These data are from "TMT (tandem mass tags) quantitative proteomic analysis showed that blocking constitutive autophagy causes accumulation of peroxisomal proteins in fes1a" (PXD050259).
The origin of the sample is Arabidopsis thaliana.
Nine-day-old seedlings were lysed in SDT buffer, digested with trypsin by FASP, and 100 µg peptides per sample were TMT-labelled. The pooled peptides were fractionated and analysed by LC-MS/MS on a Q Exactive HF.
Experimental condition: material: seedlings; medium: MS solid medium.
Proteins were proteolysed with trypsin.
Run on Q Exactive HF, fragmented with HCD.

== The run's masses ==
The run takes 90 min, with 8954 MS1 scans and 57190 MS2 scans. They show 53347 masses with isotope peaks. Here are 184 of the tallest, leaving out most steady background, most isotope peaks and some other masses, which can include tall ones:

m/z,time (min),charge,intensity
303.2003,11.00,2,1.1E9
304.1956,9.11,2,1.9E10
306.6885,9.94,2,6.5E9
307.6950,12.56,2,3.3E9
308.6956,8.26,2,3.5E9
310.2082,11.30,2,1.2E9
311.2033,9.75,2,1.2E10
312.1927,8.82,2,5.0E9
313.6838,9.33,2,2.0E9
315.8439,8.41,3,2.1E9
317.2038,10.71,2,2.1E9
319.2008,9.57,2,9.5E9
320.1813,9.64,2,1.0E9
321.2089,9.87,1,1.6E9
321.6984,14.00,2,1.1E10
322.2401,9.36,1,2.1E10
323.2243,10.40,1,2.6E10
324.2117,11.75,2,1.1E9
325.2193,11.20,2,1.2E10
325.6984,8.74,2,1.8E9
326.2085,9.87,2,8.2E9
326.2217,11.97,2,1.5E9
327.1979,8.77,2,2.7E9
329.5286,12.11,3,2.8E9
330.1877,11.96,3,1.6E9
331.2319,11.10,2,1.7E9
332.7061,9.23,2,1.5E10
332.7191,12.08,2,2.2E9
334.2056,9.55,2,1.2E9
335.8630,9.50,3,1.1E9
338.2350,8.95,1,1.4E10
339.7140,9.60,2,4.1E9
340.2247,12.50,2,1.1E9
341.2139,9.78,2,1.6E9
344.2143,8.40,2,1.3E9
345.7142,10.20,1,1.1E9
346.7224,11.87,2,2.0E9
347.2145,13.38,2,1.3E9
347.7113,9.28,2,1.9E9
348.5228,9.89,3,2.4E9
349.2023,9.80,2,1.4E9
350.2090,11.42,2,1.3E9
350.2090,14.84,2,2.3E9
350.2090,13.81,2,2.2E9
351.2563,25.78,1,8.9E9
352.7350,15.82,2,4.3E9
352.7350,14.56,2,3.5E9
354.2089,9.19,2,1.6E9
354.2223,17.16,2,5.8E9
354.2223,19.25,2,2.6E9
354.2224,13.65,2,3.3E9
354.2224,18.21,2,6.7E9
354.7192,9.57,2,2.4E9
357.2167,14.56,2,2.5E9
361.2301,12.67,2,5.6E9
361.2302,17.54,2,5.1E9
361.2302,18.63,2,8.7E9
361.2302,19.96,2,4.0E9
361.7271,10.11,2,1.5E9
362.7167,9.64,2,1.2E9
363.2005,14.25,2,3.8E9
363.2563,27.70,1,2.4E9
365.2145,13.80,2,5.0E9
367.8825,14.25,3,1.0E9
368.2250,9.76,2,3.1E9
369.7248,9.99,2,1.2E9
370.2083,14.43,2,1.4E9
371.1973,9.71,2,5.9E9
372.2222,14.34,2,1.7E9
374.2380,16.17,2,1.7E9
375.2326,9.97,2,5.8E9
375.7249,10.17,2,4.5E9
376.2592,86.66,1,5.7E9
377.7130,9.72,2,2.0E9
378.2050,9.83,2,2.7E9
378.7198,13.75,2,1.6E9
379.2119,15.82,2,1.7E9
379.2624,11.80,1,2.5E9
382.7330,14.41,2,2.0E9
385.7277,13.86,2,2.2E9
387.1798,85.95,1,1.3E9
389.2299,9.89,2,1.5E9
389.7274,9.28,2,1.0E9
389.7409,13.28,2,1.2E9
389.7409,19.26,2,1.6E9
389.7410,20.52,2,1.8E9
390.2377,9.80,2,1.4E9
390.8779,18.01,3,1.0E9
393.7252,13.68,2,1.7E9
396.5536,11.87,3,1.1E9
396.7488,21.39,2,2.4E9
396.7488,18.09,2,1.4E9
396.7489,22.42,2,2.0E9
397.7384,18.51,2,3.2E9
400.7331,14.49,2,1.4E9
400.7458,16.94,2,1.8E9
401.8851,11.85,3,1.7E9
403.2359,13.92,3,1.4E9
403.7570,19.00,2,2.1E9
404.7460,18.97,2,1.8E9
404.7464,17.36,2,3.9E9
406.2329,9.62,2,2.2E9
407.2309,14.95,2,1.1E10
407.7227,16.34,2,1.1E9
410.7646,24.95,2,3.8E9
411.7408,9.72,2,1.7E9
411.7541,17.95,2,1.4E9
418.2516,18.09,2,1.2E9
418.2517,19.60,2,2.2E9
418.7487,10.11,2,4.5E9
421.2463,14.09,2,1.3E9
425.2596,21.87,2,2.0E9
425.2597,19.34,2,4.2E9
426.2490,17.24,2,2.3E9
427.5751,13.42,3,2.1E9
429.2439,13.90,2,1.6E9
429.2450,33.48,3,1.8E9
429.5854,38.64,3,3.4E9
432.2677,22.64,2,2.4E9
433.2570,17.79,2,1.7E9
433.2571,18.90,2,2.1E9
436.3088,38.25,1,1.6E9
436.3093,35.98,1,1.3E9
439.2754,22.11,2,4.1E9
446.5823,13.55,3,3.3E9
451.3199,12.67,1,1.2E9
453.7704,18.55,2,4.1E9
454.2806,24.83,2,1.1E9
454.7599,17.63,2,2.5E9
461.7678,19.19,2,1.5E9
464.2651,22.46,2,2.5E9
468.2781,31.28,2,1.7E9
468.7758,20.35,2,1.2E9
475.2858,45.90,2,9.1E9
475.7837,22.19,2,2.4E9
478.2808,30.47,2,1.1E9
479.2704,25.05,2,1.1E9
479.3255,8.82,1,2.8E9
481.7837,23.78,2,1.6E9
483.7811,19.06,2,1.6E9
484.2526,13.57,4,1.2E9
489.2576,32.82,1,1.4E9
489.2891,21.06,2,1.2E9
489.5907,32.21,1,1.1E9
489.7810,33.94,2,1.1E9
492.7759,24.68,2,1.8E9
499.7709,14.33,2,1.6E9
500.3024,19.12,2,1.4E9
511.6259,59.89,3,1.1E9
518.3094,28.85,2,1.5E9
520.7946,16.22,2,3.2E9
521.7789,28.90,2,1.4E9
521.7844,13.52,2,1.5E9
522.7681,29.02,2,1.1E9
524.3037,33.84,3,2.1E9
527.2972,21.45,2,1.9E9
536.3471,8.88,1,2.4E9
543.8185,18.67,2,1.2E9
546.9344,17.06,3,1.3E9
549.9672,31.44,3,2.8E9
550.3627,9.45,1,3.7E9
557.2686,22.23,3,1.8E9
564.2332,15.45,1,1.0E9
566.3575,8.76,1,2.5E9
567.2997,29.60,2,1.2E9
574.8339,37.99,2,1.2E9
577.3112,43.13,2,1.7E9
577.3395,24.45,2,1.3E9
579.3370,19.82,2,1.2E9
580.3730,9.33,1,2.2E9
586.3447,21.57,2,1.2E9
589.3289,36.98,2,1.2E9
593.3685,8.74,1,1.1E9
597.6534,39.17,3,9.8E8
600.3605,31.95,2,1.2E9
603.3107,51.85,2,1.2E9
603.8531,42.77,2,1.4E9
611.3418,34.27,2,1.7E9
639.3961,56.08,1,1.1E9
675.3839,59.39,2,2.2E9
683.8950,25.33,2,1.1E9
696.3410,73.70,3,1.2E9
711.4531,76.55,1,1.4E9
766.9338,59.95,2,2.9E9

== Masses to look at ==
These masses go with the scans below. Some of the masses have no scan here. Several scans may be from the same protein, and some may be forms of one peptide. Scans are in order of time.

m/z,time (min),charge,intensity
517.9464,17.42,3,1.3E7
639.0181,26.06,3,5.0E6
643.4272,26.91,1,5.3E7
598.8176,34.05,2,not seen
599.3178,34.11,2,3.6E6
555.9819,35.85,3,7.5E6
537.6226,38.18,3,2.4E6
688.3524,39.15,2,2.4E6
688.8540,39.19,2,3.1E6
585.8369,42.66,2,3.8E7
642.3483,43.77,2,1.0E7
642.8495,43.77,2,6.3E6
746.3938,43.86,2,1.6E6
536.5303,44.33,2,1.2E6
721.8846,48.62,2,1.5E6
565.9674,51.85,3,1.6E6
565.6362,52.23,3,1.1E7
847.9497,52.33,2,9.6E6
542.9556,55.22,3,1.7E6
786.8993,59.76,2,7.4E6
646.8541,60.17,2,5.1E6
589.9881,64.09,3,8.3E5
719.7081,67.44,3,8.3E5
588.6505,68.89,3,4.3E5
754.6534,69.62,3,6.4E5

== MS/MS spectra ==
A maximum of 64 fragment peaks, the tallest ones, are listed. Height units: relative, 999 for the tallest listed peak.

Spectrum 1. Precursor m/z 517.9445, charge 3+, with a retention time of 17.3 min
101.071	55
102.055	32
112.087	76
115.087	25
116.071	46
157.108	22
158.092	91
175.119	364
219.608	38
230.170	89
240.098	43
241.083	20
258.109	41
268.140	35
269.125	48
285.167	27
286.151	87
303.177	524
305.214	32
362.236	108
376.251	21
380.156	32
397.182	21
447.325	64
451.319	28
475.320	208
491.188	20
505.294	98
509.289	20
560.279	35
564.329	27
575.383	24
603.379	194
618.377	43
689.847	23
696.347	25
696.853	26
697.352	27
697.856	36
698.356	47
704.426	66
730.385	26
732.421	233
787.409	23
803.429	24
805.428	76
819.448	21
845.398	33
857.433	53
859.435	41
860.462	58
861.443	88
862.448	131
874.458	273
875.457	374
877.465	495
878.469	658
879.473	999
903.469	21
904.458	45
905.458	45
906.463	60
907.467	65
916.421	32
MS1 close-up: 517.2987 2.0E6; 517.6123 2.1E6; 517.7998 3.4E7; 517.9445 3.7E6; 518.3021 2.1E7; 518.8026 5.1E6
Peptide candidates:
  [+304.2071]-AEIASGSENGRR via the M+1 peak 30%
Annotated peaks: 175.12 is y1, 376.25 is b1, 505.29 is b2, 618.38 is b3, 157.11 is y1-H2O, 158.09 is y1-NH3, 845.40 is y8-NH3, 916.42 is y9-NH3, 102.06 is Imm-E, 112.09 is Imm-R-NH3, 305.21 is cleaved tag

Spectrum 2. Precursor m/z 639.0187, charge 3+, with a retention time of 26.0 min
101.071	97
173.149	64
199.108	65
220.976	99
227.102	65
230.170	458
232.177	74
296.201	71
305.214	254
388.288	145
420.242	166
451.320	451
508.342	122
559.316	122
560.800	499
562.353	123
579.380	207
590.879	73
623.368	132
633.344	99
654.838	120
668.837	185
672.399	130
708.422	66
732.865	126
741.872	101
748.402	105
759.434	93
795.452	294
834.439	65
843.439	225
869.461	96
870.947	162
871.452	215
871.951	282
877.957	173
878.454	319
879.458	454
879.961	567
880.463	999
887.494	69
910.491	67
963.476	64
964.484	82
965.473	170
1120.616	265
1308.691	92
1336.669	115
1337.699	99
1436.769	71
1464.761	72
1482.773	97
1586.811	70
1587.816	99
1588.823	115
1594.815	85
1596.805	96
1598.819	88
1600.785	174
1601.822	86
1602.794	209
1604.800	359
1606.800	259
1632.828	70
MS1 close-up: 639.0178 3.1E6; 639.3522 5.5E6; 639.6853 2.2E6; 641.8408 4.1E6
Peptide candidates:
  [+304.2071]-DRLSQTDSEQK[+304.2071] 99%
Annotated peaks: 451.32 is y1, 579.38 is y2, 708.42 is y3, 795.45 is y4, 748.40 is y10 2+, 420.24 is b1, 560.80 is b7 2+, 1336.67 is b9, 668.84 is b9 2+, 732.87 is b10 2+, 562.35 is y2-NH3, 559.32 is b2-NH3, 672.40 is b3-NH3, 759.43 is b4-NH3, 887.49 is b5-NH3, 633.34 is parent-NH3 3+, 101.07 is Imm-Q, 305.21 is cleaved tag

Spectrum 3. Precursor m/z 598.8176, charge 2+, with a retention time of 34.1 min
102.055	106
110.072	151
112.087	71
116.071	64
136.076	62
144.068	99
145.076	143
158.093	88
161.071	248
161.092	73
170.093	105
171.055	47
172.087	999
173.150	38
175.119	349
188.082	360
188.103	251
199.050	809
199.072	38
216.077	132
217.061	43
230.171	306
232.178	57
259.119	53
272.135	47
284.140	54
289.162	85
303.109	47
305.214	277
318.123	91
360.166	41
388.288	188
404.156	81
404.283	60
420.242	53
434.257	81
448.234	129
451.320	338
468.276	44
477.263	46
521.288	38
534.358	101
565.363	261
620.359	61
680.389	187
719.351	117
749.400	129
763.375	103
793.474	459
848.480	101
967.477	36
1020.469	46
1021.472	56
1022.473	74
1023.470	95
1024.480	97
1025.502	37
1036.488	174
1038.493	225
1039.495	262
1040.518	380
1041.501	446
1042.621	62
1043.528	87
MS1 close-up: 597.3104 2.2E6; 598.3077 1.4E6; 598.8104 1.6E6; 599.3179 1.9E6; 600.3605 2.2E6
Peptide candidates:
  [+304.2071]-ESVELC[+57.0215]R 90%
Annotated peaks: 175.12 is y1, 448.23 is y3, 763.38 is y6, 434.26 is b1, 521.29 is b2, 620.36 is b3, 749.40 is b4, 158.09 is y1-NH3, 318.12 is y2-NH3, 102.06 is Imm-E, 112.09 is Imm-R-NH3, 305.21 is cleaved tag

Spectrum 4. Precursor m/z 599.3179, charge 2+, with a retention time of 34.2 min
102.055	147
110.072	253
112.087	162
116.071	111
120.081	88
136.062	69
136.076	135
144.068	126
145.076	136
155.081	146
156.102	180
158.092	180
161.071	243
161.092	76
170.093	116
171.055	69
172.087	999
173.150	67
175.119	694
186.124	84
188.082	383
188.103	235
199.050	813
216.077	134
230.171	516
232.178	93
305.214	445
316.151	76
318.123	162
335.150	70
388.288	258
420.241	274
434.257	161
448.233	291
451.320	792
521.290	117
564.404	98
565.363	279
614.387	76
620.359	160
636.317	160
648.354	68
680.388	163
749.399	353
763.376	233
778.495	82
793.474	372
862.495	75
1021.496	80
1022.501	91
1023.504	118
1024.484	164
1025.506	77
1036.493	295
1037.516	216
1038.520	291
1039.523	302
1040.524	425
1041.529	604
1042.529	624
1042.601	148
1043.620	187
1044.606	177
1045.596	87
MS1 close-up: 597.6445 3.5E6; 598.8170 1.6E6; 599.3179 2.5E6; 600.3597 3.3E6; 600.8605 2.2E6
Peptide candidates:
  [+304.2071]-ESVELC[+57.0215]R via the M+1 peak 99%
Annotated peaks: 175.12 is y1, 335.15 is y2, 448.23 is y3, 763.38 is y6, 434.26 is b1, 521.29 is b2, 620.36 is b3, 749.40 is b4, 158.09 is y1-NH3, 318.12 is y2-NH3, 102.06 is Imm-E, 112.09 is Imm-R-NH3, 305.21 is cleaved tag

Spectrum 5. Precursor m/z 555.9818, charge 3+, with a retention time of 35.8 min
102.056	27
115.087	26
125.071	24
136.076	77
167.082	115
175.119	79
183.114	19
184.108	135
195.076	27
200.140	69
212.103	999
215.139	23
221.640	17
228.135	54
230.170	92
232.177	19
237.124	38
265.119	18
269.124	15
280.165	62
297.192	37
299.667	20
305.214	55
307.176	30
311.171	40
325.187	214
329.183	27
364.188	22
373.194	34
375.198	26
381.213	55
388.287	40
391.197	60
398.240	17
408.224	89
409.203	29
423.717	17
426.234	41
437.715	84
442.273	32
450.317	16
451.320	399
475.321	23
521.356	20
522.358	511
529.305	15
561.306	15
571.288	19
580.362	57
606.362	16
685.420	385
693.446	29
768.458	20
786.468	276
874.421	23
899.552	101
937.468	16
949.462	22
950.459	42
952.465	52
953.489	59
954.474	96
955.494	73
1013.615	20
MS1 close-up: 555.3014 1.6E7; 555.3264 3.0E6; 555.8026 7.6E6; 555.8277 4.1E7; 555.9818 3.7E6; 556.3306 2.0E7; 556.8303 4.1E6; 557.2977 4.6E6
Peptide candidates:
  [+304.2071]-HSSEEVLEK[+304.2071] 99%
Annotated peaks: 451.32 is y1, 580.36 is y2, 693.45 is y3, 442.27 is b1, 221.64 is b1 2+, 529.31 is b2, 373.19 is b4 2+, 874.42 is b5, 437.72 is b5 2+, 299.67 is b3-H2O 2+, 364.19 is b4-H2O 2+, 102.06 is Imm-E, 305.21 is cleaved tag

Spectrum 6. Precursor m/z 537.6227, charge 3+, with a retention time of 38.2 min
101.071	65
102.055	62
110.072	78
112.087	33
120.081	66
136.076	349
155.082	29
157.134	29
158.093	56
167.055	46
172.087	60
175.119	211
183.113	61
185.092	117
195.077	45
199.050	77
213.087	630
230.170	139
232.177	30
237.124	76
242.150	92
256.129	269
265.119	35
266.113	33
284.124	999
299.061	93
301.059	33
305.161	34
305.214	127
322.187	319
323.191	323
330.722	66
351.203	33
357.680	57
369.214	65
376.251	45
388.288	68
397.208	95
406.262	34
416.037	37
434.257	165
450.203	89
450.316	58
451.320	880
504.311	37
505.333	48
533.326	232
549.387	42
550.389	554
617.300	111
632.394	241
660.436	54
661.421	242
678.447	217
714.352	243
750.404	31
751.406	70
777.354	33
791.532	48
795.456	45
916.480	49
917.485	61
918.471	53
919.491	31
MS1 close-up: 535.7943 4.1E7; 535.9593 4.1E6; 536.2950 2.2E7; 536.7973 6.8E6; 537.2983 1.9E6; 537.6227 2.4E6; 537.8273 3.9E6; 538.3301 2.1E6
Peptide candidates:
  [+304.2071]-EVVYTPGQQER via the M+1 peak 99%
Annotated peaks: 175.12 is y1, 617.30 is y5, 714.35 is y6, 357.68 is y6 2+, 434.26 is b1, 533.33 is b2, 632.39 is b3, 795.46 is b4, 158.09 is y1-NH3, 406.26 is a1, 505.33 is a2, 256.13 is int(TPG), 101.07 is Imm-Q, 102.06 is Imm-E, 112.09 is Imm-R-NH3, 136.08 is Imm-Y, 305.21 is cleaved tag

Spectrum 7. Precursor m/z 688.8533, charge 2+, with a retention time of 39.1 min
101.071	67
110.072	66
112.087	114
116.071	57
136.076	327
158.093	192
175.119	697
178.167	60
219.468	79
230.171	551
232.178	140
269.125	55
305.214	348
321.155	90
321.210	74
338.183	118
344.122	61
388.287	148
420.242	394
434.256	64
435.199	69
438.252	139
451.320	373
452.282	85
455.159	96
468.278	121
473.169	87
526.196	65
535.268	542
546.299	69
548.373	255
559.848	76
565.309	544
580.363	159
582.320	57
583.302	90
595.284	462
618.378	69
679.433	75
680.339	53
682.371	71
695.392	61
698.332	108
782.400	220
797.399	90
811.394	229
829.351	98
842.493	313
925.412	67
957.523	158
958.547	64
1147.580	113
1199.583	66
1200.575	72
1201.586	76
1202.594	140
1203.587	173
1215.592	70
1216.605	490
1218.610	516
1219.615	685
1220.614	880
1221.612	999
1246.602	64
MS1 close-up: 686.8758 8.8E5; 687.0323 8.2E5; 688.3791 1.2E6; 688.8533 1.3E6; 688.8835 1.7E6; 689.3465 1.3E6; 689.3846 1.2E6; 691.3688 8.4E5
Peptide candidates:
  [+304.2071]-YNNDLNYR via the M+1 peak 99%
Annotated peaks: 175.12 is y1, 338.18 is y2, 565.31 is y4, 680.34 is y5, 468.28 is b1, 582.32 is b2, 811.39 is b4, 1201.59 is b7, 158.09 is y1-NH3, 321.16 is y2-NH3, 435.20 is y3-NH3, 112.09 is Imm-R-NH3, 136.08 is Imm-Y, 305.21 is cleaved tag, 1202.59 is b7 13C, 1203.59 is b7 13C2

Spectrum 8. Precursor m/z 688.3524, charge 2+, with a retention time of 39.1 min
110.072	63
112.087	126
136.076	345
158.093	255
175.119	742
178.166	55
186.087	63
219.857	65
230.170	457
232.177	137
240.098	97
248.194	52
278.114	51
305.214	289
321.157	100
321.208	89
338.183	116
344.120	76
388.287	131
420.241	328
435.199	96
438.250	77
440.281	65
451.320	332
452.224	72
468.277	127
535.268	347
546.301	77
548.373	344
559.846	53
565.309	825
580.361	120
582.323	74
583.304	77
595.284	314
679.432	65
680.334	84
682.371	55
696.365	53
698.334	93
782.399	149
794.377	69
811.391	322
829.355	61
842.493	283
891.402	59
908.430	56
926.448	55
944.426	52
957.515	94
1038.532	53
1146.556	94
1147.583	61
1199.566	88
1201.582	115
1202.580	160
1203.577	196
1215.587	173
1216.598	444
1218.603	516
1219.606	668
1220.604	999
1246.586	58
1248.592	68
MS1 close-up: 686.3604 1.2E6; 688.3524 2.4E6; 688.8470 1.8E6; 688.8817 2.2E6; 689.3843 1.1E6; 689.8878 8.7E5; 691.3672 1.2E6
Peptide candidates:
  [+304.2071]-YNNDLNYR 99%
Annotated peaks: 175.12 is y1, 338.18 is y2, 452.22 is y3, 565.31 is y4, 680.33 is y5, 794.38 is y6, 908.43 is y7, 468.28 is b1, 582.32 is b2, 696.37 is b3, 811.39 is b4, 1201.58 is b7, 158.09 is y1-NH3, 321.16 is y2-NH3, 435.20 is y3-NH3, 891.40 is y7-NH3, 440.28 is a1, 344.12 is int(NND), 112.09 is Imm-R-NH3, 136.08 is Imm-Y, 305.21 is cleaved tag, 1202.58 is b7 13C, 1203.58 is b7 13C2

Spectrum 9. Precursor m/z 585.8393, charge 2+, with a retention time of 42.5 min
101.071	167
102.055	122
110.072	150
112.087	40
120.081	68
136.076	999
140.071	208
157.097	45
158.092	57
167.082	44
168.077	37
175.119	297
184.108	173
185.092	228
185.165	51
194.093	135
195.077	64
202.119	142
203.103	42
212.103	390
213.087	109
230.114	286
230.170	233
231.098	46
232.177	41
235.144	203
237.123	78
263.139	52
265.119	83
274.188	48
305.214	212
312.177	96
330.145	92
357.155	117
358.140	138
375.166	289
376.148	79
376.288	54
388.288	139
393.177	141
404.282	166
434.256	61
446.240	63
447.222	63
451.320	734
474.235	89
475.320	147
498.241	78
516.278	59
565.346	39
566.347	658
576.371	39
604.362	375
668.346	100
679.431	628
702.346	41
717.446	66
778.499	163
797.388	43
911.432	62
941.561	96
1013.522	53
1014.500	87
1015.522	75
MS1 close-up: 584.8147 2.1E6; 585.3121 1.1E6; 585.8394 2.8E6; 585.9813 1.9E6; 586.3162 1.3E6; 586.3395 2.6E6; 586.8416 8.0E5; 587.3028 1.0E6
Peptide candidates:
  QTYVLDK[+304.2071] 99%
Annotated peaks: 451.32 is y1, 566.35 is y2, 679.43 is y3, 778.50 is y4, 941.56 is y5, 230.11 is b2, 393.18 is b3, 212.10 is b2-H2O, 213.09 is b2-NH3, 375.17 is b3-H2O, 376.15 is b3-NH3, 474.24 is b4-H2O, 702.35 is b6-H2O, 101.07 is a1, 202.12 is a2, 235.14 is int(YV-CO), 237.12 is int(TY-CO), 263.14 is int(YV), 265.12 is int(TY), 136.08 is Imm-Y, 305.21 is cleaved tag

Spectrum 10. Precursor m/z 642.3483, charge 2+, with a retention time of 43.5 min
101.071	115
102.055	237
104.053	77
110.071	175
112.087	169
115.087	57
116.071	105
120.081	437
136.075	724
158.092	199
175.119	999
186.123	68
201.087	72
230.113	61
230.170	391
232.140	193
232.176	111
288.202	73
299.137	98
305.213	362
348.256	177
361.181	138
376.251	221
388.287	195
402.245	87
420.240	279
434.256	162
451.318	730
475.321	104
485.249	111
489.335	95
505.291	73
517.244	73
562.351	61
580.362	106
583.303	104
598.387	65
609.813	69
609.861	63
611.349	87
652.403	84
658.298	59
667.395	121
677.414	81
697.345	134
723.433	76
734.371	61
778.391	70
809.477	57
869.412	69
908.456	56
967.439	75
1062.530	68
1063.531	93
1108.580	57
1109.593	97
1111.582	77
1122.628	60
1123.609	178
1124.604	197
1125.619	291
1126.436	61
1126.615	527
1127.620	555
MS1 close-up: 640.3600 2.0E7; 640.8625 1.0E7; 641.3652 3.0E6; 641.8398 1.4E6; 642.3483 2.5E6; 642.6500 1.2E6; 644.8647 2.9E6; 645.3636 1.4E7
Peptide candidates:
  [+304.2071]-ALYAAEADR 70%
Annotated peaks: 175.12 is y1, 361.18 is y3, 908.46 is y8, 376.25 is b1, 489.34 is b2, 652.40 is b3, 723.43 is b4, 1109.59 is b8, 158.09 is y1-NH3, 348.26 is a1, 102.06 is Imm-E, 112.09 is Imm-R-NH3, 136.08 is Imm-Y, 305.21 is cleaved tag

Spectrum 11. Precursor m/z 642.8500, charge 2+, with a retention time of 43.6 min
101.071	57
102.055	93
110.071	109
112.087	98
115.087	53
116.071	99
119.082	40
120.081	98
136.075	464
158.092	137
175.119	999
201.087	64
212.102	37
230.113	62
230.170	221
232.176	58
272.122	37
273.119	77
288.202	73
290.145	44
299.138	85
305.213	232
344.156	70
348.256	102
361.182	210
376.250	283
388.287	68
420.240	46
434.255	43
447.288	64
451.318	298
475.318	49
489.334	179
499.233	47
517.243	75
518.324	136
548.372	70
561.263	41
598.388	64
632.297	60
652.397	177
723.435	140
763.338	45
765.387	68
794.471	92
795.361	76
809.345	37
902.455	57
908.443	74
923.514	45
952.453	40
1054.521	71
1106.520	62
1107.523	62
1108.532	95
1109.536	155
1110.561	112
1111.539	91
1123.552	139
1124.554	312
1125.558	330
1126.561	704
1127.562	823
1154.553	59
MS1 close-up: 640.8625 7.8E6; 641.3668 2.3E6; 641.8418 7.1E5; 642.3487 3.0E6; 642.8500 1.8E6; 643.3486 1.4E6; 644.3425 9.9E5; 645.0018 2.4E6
Peptide candidates:
  [+304.2071]-ALYAAEADR via the M+1 peak 99%
Annotated peaks: 175.12 is y1, 290.15 is y2, 361.18 is y3, 561.26 is y5, 632.30 is y6, 795.36 is y7, 908.44 is y8, 376.25 is b1, 489.33 is b2, 652.40 is b3, 723.44 is b4, 794.47 is b5, 923.51 is b6, 158.09 is y1-NH3, 273.12 is y2-NH3, 344.16 is y3-NH3, 348.26 is a1, 272.12 is int(AAE), 102.06 is Imm-E, 112.09 is Imm-R-NH3, 136.08 is Imm-Y, 305.21 is cleaved tag

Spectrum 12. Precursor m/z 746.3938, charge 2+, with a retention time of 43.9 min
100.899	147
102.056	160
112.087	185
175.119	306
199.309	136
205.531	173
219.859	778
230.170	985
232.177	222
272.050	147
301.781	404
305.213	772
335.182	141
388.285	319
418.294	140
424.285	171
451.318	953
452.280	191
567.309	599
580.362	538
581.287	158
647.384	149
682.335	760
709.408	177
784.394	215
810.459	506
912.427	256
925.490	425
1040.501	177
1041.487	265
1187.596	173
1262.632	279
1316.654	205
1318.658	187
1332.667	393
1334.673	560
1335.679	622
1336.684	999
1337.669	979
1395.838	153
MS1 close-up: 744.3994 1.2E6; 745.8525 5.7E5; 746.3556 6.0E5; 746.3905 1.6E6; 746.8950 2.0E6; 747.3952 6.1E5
Peptide candidates:
  [+304.2071]-FDDTEEK[+304.2071] 99%
Annotated peaks: 451.32 is y1, 580.36 is y2, 709.41 is y3, 810.46 is y4, 925.49 is y5, 1040.50 is y6, 452.28 is b1, 567.31 is b2, 682.34 is b3, 912.43 is b5, 1041.49 is b6, 424.29 is a1, 102.06 is Imm-E, 305.21 is cleaved tag

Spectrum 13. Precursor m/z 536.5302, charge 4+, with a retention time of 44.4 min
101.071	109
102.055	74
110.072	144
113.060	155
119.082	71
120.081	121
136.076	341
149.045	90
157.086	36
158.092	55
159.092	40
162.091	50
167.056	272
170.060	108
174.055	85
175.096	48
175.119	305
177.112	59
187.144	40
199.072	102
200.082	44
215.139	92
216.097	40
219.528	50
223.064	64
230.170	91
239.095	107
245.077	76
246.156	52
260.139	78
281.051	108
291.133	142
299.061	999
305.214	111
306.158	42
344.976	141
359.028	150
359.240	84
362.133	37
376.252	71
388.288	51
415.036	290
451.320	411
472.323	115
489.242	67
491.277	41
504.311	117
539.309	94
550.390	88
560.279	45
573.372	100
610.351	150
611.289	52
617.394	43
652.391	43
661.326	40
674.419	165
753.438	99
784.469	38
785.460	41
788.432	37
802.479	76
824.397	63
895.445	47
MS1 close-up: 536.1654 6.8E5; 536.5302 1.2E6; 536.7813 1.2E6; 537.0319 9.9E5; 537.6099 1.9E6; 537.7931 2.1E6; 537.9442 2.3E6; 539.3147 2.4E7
Peptide candidates: unassigned

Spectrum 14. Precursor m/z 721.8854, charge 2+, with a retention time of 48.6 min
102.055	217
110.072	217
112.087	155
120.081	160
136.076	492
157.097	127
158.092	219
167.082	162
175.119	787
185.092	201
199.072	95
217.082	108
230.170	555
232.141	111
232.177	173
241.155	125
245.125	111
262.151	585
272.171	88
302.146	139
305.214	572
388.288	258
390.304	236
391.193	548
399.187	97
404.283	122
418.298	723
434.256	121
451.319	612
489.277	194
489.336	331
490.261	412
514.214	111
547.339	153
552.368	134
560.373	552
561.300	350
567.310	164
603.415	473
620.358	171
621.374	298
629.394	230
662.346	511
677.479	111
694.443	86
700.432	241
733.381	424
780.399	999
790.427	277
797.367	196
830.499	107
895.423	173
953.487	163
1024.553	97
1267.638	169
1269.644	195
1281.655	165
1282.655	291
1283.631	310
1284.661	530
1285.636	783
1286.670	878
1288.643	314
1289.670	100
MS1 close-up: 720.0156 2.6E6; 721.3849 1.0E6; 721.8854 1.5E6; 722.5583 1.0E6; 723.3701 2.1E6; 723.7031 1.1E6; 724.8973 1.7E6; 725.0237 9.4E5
Peptide candidates:
  [+304.2071]-LEDAGYAVGSR via the M+1 peak 99%
Annotated peaks: 175.12 is y1, 262.15 is y2, 489.28 is y5, 780.40 is y8, 895.42 is y9, 418.30 is b1, 547.34 is b2, 790.43 is b5, 953.49 is b6, 1267.64 is b10, 158.09 is y1-NH3, 245.13 is y2-NH3, 302.15 is y3-NH3, 390.30 is a1, 102.06 is Imm-E, 112.09 is Imm-R-NH3, 136.08 is Imm-Y, 305.21 is cleaved tag

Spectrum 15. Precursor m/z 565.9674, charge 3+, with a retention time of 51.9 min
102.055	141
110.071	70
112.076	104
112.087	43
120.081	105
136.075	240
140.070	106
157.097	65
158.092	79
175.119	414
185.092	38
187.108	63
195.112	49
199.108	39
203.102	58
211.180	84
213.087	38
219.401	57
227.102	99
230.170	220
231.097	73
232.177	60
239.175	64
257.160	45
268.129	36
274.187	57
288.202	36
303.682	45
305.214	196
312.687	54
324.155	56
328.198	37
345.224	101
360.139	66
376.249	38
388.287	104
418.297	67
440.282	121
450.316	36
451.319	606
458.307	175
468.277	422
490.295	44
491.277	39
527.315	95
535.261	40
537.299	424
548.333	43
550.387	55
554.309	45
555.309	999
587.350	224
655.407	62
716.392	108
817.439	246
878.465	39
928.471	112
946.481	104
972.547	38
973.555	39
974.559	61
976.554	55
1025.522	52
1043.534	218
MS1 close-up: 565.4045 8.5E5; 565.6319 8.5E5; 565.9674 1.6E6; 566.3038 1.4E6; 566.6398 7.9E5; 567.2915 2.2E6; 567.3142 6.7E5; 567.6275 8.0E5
Peptide candidates:
  [+304.2071]-YSPPETEEIAVR via the M+1 peak 99%
Annotated peaks: 175.12 is y1, 274.19 is y2, 345.22 is y3, 458.31 is y4, 587.35 is y5, 716.39 is y6, 817.44 is y7, 946.48 is y8, 1043.53 is y9, 468.28 is b1, 555.31 is b2, 158.09 is y1-NH3, 257.16 is y2-NH3, 328.20 is y3-NH3, 928.47 is y8-H2O, 1025.52 is y9-H2O, 537.30 is b2-H2O, 440.28 is a1, 527.32 is a2, 157.10 is int(SP-CO), 185.09 is int(SP), 195.11 is int(PP), 199.11 is int(PE-CO), 203.10 is int(ET-CO), 213.09 is int(ET-H2O), 227.10 is int(PE), 231.10 is int(ET), 324.16 is int(PPE), 360.14 is int(ETE), 102.06 is Imm-E, 112.09 is Imm-R-NH3, 136.08 is Imm-Y, 305.21 is cleaved tag

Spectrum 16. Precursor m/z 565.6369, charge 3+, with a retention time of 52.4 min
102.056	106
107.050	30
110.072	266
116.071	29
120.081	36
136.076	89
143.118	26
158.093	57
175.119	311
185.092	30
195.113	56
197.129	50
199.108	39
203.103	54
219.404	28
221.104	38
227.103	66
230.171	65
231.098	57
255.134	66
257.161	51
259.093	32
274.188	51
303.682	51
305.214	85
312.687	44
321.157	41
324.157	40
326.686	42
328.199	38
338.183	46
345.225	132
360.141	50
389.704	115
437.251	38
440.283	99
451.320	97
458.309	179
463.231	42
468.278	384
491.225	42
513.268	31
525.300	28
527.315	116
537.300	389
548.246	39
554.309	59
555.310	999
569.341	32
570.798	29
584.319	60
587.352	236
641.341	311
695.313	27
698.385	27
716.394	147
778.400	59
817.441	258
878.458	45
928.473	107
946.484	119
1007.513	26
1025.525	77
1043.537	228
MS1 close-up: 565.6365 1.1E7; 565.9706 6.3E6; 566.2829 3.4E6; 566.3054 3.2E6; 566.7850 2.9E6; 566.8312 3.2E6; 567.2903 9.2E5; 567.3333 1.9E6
Peptide candidates:
  [+304.2071]-YSPPETEEIAVR 99%
Annotated peaks: 175.12 is y1, 274.19 is y2, 345.23 is y3, 458.31 is y4, 587.35 is y5, 716.39 is y6, 817.44 is y7, 946.48 is y8, 1043.54 is y9, 570.80 is y10 2+, 468.28 is b1, 555.31 is b2, 878.46 is b5, 158.09 is y1-NH3, 257.16 is y2-NH3, 328.20 is y3-NH3, 569.34 is y5-H2O, 698.39 is y6-H2O, 928.47 is y8-H2O, 1025.53 is y9-H2O, 513.27 is y9-H2O 2+, 537.30 is b2-H2O, 440.28 is a1, 527.32 is a2, 185.09 is int(SP), 195.11 is int(PP), 199.11 is int(PE-CO), 203.10 is int(ET-CO), 227.10 is int(PE), 231.10 is int(ET), 259.09 is int(EE), 324.16 is int(PPE), 360.14 is int(ETE), 102.06 is Imm-E, 136.08 is Imm-Y, 305.21 is cleaved tag

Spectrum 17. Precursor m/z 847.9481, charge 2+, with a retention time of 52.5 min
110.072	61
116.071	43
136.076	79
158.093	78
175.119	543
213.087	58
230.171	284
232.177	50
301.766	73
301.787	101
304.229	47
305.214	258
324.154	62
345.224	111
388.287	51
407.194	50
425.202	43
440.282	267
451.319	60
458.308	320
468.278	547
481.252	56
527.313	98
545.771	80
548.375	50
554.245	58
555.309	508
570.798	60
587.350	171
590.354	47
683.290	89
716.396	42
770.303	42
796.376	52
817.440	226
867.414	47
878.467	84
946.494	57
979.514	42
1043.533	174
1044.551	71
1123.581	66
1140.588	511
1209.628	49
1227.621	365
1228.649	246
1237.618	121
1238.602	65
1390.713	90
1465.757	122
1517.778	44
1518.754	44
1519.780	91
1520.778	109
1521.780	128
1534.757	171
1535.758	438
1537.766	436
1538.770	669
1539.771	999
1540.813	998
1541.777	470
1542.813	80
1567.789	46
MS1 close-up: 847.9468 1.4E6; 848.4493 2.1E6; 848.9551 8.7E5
Same neutral mass as scan 16, in a different charge state and at about the same time. Shared peaks include scan 16's y1, y3, y4, y5, y6, y7, y9 and y10 2+.
Peptide candidates:
  [+304.2071]-YSPPETEEIAVR 99%
Annotated peaks: 175.12 is y1, 345.22 is y3, 458.31 is y4, 587.35 is y5, 716.40 is y6, 817.44 is y7, 1043.53 is y9, 1140.59 is y10, 570.80 is y10 2+, 1227.62 is y11, 468.28 is b1, 555.31 is b2, 979.51 is b6, 1520.78 is b11, 158.09 is y1-NH3, 440.28 is a1, 527.31 is a2, 324.15 is int(PPE), 425.20 is int(PPET), 554.25 is int(PPETE), 683.29 is int(PPETEE), 136.08 is Imm-Y, 305.21 is cleaved tag, 1521.78 is b11 13C

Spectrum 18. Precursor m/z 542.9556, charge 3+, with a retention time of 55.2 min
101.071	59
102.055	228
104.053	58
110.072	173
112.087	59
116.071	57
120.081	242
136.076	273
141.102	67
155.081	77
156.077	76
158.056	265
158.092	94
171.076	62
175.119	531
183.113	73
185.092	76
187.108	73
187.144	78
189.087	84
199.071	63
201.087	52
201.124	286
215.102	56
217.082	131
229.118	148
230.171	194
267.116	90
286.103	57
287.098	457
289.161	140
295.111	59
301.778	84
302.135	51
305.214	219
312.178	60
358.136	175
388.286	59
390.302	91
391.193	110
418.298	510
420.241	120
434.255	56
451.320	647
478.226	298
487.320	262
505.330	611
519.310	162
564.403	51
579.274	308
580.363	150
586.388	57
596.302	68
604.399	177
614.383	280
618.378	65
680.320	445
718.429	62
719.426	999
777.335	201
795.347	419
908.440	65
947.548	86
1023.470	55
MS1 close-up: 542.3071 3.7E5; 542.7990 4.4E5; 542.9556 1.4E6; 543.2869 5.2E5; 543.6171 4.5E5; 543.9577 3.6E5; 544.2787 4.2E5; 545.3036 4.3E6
Peptide candidates:
  [+304.2071]-LSVDIDTTSSER 99%
Annotated peaks: 175.12 is y1, 391.19 is y3, 478.23 is y4, 579.27 is y5, 680.32 is y6, 795.35 is y7, 908.44 is y8, 418.30 is b1, 505.33 is b2, 604.40 is b3, 719.43 is b4, 158.09 is y1-NH3, 777.34 is y7-H2O, 487.32 is b2-H2O, 586.39 is b3-H2O, 390.30 is a1, 171.08 is int(TS-H2O), 187.11 is int(SV), 189.09 is int(TS), 199.07 is int(DT-H2O), 201.12 is int(DI-CO), 215.10 is int(VD), 217.08 is int(DT), 229.12 is int(DI), 302.14 is int(SVD), 102.06 is Imm-E, 112.09 is Imm-R-NH3, 305.21 is cleaved tag

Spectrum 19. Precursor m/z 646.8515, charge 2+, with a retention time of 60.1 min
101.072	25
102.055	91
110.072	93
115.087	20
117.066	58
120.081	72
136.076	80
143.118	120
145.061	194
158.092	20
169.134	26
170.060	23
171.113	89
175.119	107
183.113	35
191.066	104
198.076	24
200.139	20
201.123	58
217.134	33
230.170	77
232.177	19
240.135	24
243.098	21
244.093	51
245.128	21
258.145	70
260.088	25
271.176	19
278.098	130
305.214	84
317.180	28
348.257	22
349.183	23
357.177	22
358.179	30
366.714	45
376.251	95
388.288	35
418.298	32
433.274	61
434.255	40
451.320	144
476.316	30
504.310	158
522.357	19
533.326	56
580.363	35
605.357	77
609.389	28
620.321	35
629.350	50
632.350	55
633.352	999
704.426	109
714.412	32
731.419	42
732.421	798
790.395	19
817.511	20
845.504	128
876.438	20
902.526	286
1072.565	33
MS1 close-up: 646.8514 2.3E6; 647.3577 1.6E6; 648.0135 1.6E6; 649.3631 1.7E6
Peptide candidates:
  [+304.2071]-AGAEVIGISGD 99%
Annotated peaks: 191.07 is y2, 278.10 is y3, 376.25 is b1, 433.27 is b2, 504.31 is b3, 633.35 is b4, 732.42 is b5, 845.50 is b6, 902.53 is b7, 260.09 is y3-H2O, 714.41 is b5-H2O, 348.26 is a1, 476.32 is a3, 605.36 is a4, 704.43 is a5, 817.51 is a6, 117.07 is int(SG-CO), 143.12 is int(IG-CO), 145.06 is int(SG), 171.11 is int(IG), 183.11 is int(IS-H2O), 201.12 is int(IS), 240.14 is int(GIS-H2O), 258.15 is int(GIS), 357.18 is int(GAEV), 102.06 is Imm-E, 305.21 is cleaved tag

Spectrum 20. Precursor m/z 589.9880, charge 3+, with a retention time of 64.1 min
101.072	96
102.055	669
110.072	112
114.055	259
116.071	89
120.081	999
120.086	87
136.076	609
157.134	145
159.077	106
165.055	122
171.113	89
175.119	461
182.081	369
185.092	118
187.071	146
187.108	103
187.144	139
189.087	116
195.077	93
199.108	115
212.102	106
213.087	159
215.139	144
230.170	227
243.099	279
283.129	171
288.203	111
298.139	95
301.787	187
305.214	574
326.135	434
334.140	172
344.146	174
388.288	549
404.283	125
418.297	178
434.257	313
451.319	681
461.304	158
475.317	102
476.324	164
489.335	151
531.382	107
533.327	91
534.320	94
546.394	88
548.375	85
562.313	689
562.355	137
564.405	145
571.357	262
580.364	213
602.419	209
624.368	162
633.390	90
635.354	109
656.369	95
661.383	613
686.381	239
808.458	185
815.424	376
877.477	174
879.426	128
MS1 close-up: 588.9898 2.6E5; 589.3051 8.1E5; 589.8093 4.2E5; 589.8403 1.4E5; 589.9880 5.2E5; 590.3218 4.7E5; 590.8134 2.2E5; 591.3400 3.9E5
Peptide candidates:
  [+42.0106]-AETLK[+304.2071]EDSIM[+15.9949]IR 85%
Annotated peaks: 175.12 is y1, 288.20 is y2, 635.35 is y5, 879.43 is y7, 656.37 is y8 2+, 114.06 is b1, 243.10 is b2, 344.15 is b3, 571.36 is y5-CH4SO, 686.38 is y6-CH4SO, 815.42 is y7-CH4SO, 624.37 is y8-CH4SO 2+, 326.14 is b3-H2O, 102.06 is Imm-E, 305.21 is cleaved tag

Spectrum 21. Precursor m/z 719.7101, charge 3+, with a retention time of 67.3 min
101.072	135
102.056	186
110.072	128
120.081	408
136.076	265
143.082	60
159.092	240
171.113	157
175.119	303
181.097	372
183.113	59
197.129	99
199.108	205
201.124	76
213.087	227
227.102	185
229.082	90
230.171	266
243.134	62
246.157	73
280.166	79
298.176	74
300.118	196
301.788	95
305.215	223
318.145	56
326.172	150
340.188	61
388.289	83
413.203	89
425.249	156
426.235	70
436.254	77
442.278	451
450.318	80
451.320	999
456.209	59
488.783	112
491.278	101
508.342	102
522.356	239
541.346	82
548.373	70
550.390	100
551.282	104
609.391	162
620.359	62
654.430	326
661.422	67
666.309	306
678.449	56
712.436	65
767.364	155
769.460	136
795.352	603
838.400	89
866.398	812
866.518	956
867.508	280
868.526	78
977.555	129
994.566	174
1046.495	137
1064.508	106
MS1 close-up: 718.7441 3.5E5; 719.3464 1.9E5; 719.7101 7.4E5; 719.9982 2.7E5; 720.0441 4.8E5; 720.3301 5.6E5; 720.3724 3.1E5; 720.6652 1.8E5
Peptide candidates:
  [+304.2071]-MDDEAPTVQPDLVPVAR 99%
Annotated peaks: 175.12 is y1, 246.16 is y2, 442.28 is y4, 541.35 is y5, 654.43 is y6, 769.46 is y7, 866.52 is y8, 994.57 is y9, 436.25 is b1, 551.28 is b2, 666.31 is b3, 795.35 is b4, 425.25 is y4-NH3, 488.78 is y9-H2O 2+, 171.11 is int(VA), 181.10 is int(PT-H2O), 183.11 is int(TV-H2O), 197.13 is int(VP), 199.11 is int(PT), 201.12 is int(TV), 213.09 is int(PD), 280.17 is int(PTV-H2O), 298.18 is int(PTV), 326.17 is int(PDL), 426.24 is int(PTVQ), 101.07 is Imm-Q, 102.06 is Imm-E, 305.22 is cleaved tag

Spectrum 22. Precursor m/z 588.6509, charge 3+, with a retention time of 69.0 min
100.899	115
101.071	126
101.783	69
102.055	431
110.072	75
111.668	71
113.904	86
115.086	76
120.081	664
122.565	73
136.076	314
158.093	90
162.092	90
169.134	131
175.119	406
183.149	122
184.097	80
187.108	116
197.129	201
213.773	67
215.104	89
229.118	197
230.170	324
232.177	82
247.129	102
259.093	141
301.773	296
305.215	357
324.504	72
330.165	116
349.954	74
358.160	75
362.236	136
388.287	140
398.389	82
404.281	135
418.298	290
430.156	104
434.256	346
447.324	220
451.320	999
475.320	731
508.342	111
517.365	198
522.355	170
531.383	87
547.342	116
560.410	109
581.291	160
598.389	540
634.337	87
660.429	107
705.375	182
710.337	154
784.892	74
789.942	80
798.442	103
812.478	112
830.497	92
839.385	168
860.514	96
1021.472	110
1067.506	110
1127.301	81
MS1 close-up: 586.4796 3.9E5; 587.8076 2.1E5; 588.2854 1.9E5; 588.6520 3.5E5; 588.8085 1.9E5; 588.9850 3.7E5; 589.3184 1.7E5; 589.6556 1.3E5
Peptide candidates:
  [+304.2071]-EM[+15.9949]EEIDVFK[+304.2071] 99%
Annotated peaks: 451.32 is y1, 598.39 is y2, 812.48 is y4, 434.26 is b1, 581.29 is b2, 710.34 is b3, 839.39 is b4, 1067.51 is b6, 358.16 is int(EID), 102.06 is Imm-E, 120.08 is Imm-F, 305.22 is cleaved tag

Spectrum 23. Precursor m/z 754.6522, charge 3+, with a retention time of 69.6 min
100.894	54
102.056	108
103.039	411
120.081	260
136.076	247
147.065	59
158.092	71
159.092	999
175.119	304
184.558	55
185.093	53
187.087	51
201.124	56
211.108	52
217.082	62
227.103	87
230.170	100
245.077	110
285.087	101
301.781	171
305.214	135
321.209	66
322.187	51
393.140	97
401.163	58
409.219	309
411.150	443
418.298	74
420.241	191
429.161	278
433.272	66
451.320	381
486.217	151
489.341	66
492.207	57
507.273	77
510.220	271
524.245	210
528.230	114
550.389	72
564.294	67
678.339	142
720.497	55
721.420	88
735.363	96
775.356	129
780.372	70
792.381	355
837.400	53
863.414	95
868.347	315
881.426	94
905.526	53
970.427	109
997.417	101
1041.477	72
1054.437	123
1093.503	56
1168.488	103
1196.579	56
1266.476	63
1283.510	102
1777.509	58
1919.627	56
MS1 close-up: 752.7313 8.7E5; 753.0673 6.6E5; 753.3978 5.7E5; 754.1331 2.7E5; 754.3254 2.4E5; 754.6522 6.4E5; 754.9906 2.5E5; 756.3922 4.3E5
Peptide candidates:
  [+304.2071]-DSGNGGWDNWDNDDSFR via the M+1 peak 98%
Annotated peaks: 175.12 is y1, 322.19 is y2, 409.22 is y3, 524.25 is y4, 868.35 is y7, 1054.44 is y8, 1168.49 is y9, 1283.51 is y10, 420.24 is b1, 507.27 is b2, 564.29 is b3, 678.34 is b4, 735.36 is b5, 792.38 is b6, 1093.50 is b8, 158.09 is y1-NH3, 1266.48 is y10-NH3, 775.36 is b6-NH3, 120.08 is Imm-F, 159.09 is Imm-W, 305.21 is cleaved tag

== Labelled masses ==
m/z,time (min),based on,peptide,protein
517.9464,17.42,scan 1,[+304.2071]-AEIASGSENGRR via the M+1 peak (only a guess),"At5g47840, if the peptide is right"
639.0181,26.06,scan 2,[+304.2071]-DRLSQTDSEQK[+304.2071],At5g47840
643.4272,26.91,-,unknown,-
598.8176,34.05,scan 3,[+304.2071]-ESVELC[+57.0215]R,ACA2 (or a close relative)
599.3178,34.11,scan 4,[+304.2071]-ESVELC[+57.0215]R via the M+1 peak,ACA2 (or a close relative)
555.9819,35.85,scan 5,[+304.2071]-HSSEEVLEK[+304.2071],ACA2 (or a close relative)
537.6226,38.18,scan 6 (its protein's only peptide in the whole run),[+304.2071]-EVVYTPGQQER via the M+1 peak,XRN3 (rests on one peptide)
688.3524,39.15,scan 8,[+304.2071]-YNNDLNYR,CAF1-10
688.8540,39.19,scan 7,[+304.2071]-YNNDLNYR via the M+1 peak,CAF1-10
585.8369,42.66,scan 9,QTYVLDK[+304.2071],PRXQ
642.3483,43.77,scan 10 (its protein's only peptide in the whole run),[+304.2071]-ALYAAEADR (uncertain),"NYC1, if the peptide is right (rests on one peptide)"
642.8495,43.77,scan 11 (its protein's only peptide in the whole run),[+304.2071]-ALYAAEADR via the M+1 peak,NYC1 (rests on one peptide)
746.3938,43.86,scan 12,[+304.2071]-FDDTEEK[+304.2071],At5g47840
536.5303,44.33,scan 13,unknown,-
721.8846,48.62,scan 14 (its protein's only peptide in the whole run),[+304.2071]-LEDAGYAVGSR via the M+1 peak,TRAPPC5 (rests on one peptide)
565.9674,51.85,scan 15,[+304.2071]-YSPPETEEIAVR via the M+1 peak,At5g47840
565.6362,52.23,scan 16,[+304.2071]-YSPPETEEIAVR,At5g47840
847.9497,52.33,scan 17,[+304.2071]-YSPPETEEIAVR,At5g47840
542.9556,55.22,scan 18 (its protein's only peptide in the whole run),[+304.2071]-LSVDIDTTSSER,At5g45170 (Q6NMA9) (rests on one peptide)
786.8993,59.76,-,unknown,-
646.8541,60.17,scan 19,[+304.2071]-AGAEVIGISGD,PRXQ
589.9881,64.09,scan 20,[+42.0106]-AETLK[+304.2071]EDSIM[+15.9949]IR,CAF1-10
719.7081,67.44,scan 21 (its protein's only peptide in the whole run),[+304.2071]-MDDEAPTVQPDLVPVAR,XRN3 (rests on one peptide)
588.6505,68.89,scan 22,[+304.2071]-EM[+15.9949]EEIDVFK[+304.2071],ACA2 (or a close relative)
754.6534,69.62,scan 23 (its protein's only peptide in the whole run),[+304.2071]-DSGNGGWDNWDNDDSFR via the M+1 peak,AGD7 (rests on one peptide)

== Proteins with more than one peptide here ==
- Scans 2, 12, 15, 16 and 17: 3 peptides of Adenylate kinase 2, chloroplastic (At5g47840, Q9FIJ7). These scans cover residues 134-144, 202-213 and 218-224 of its 283 residues. Scan 1 may belong here too.
- Scans 3, 4, 5 and 22: 3 peptides of Calcium-transporting ATPase 2, plasma membrane-type (ACA2, O81108). These scans cover residues 15-23, 664-670 and 944-952 of its 1014 residues. Each could also come from a close relative.
- Scans 6 and 21: 2 peptides of 5'-3' exoribonuclease 3 (XRN3, Q9FQ03). These scans cover residues 253-263 and 431-447 of its 1020 residues.
- Scans 7, 8 and 20: 2 peptides of Probable CCR4-associated factor 1 homolog 10 (CAF1-10, Q9LEU4). These scans cover residues 2-13 and 56-63 of its 277 residues.
- Scans 9 and 19: 2 peptides of Peroxiredoxin Q, chloroplastic (PRXQ, Q9LU86). These scans cover residues 128-138 and 182-188 of its 216 residues.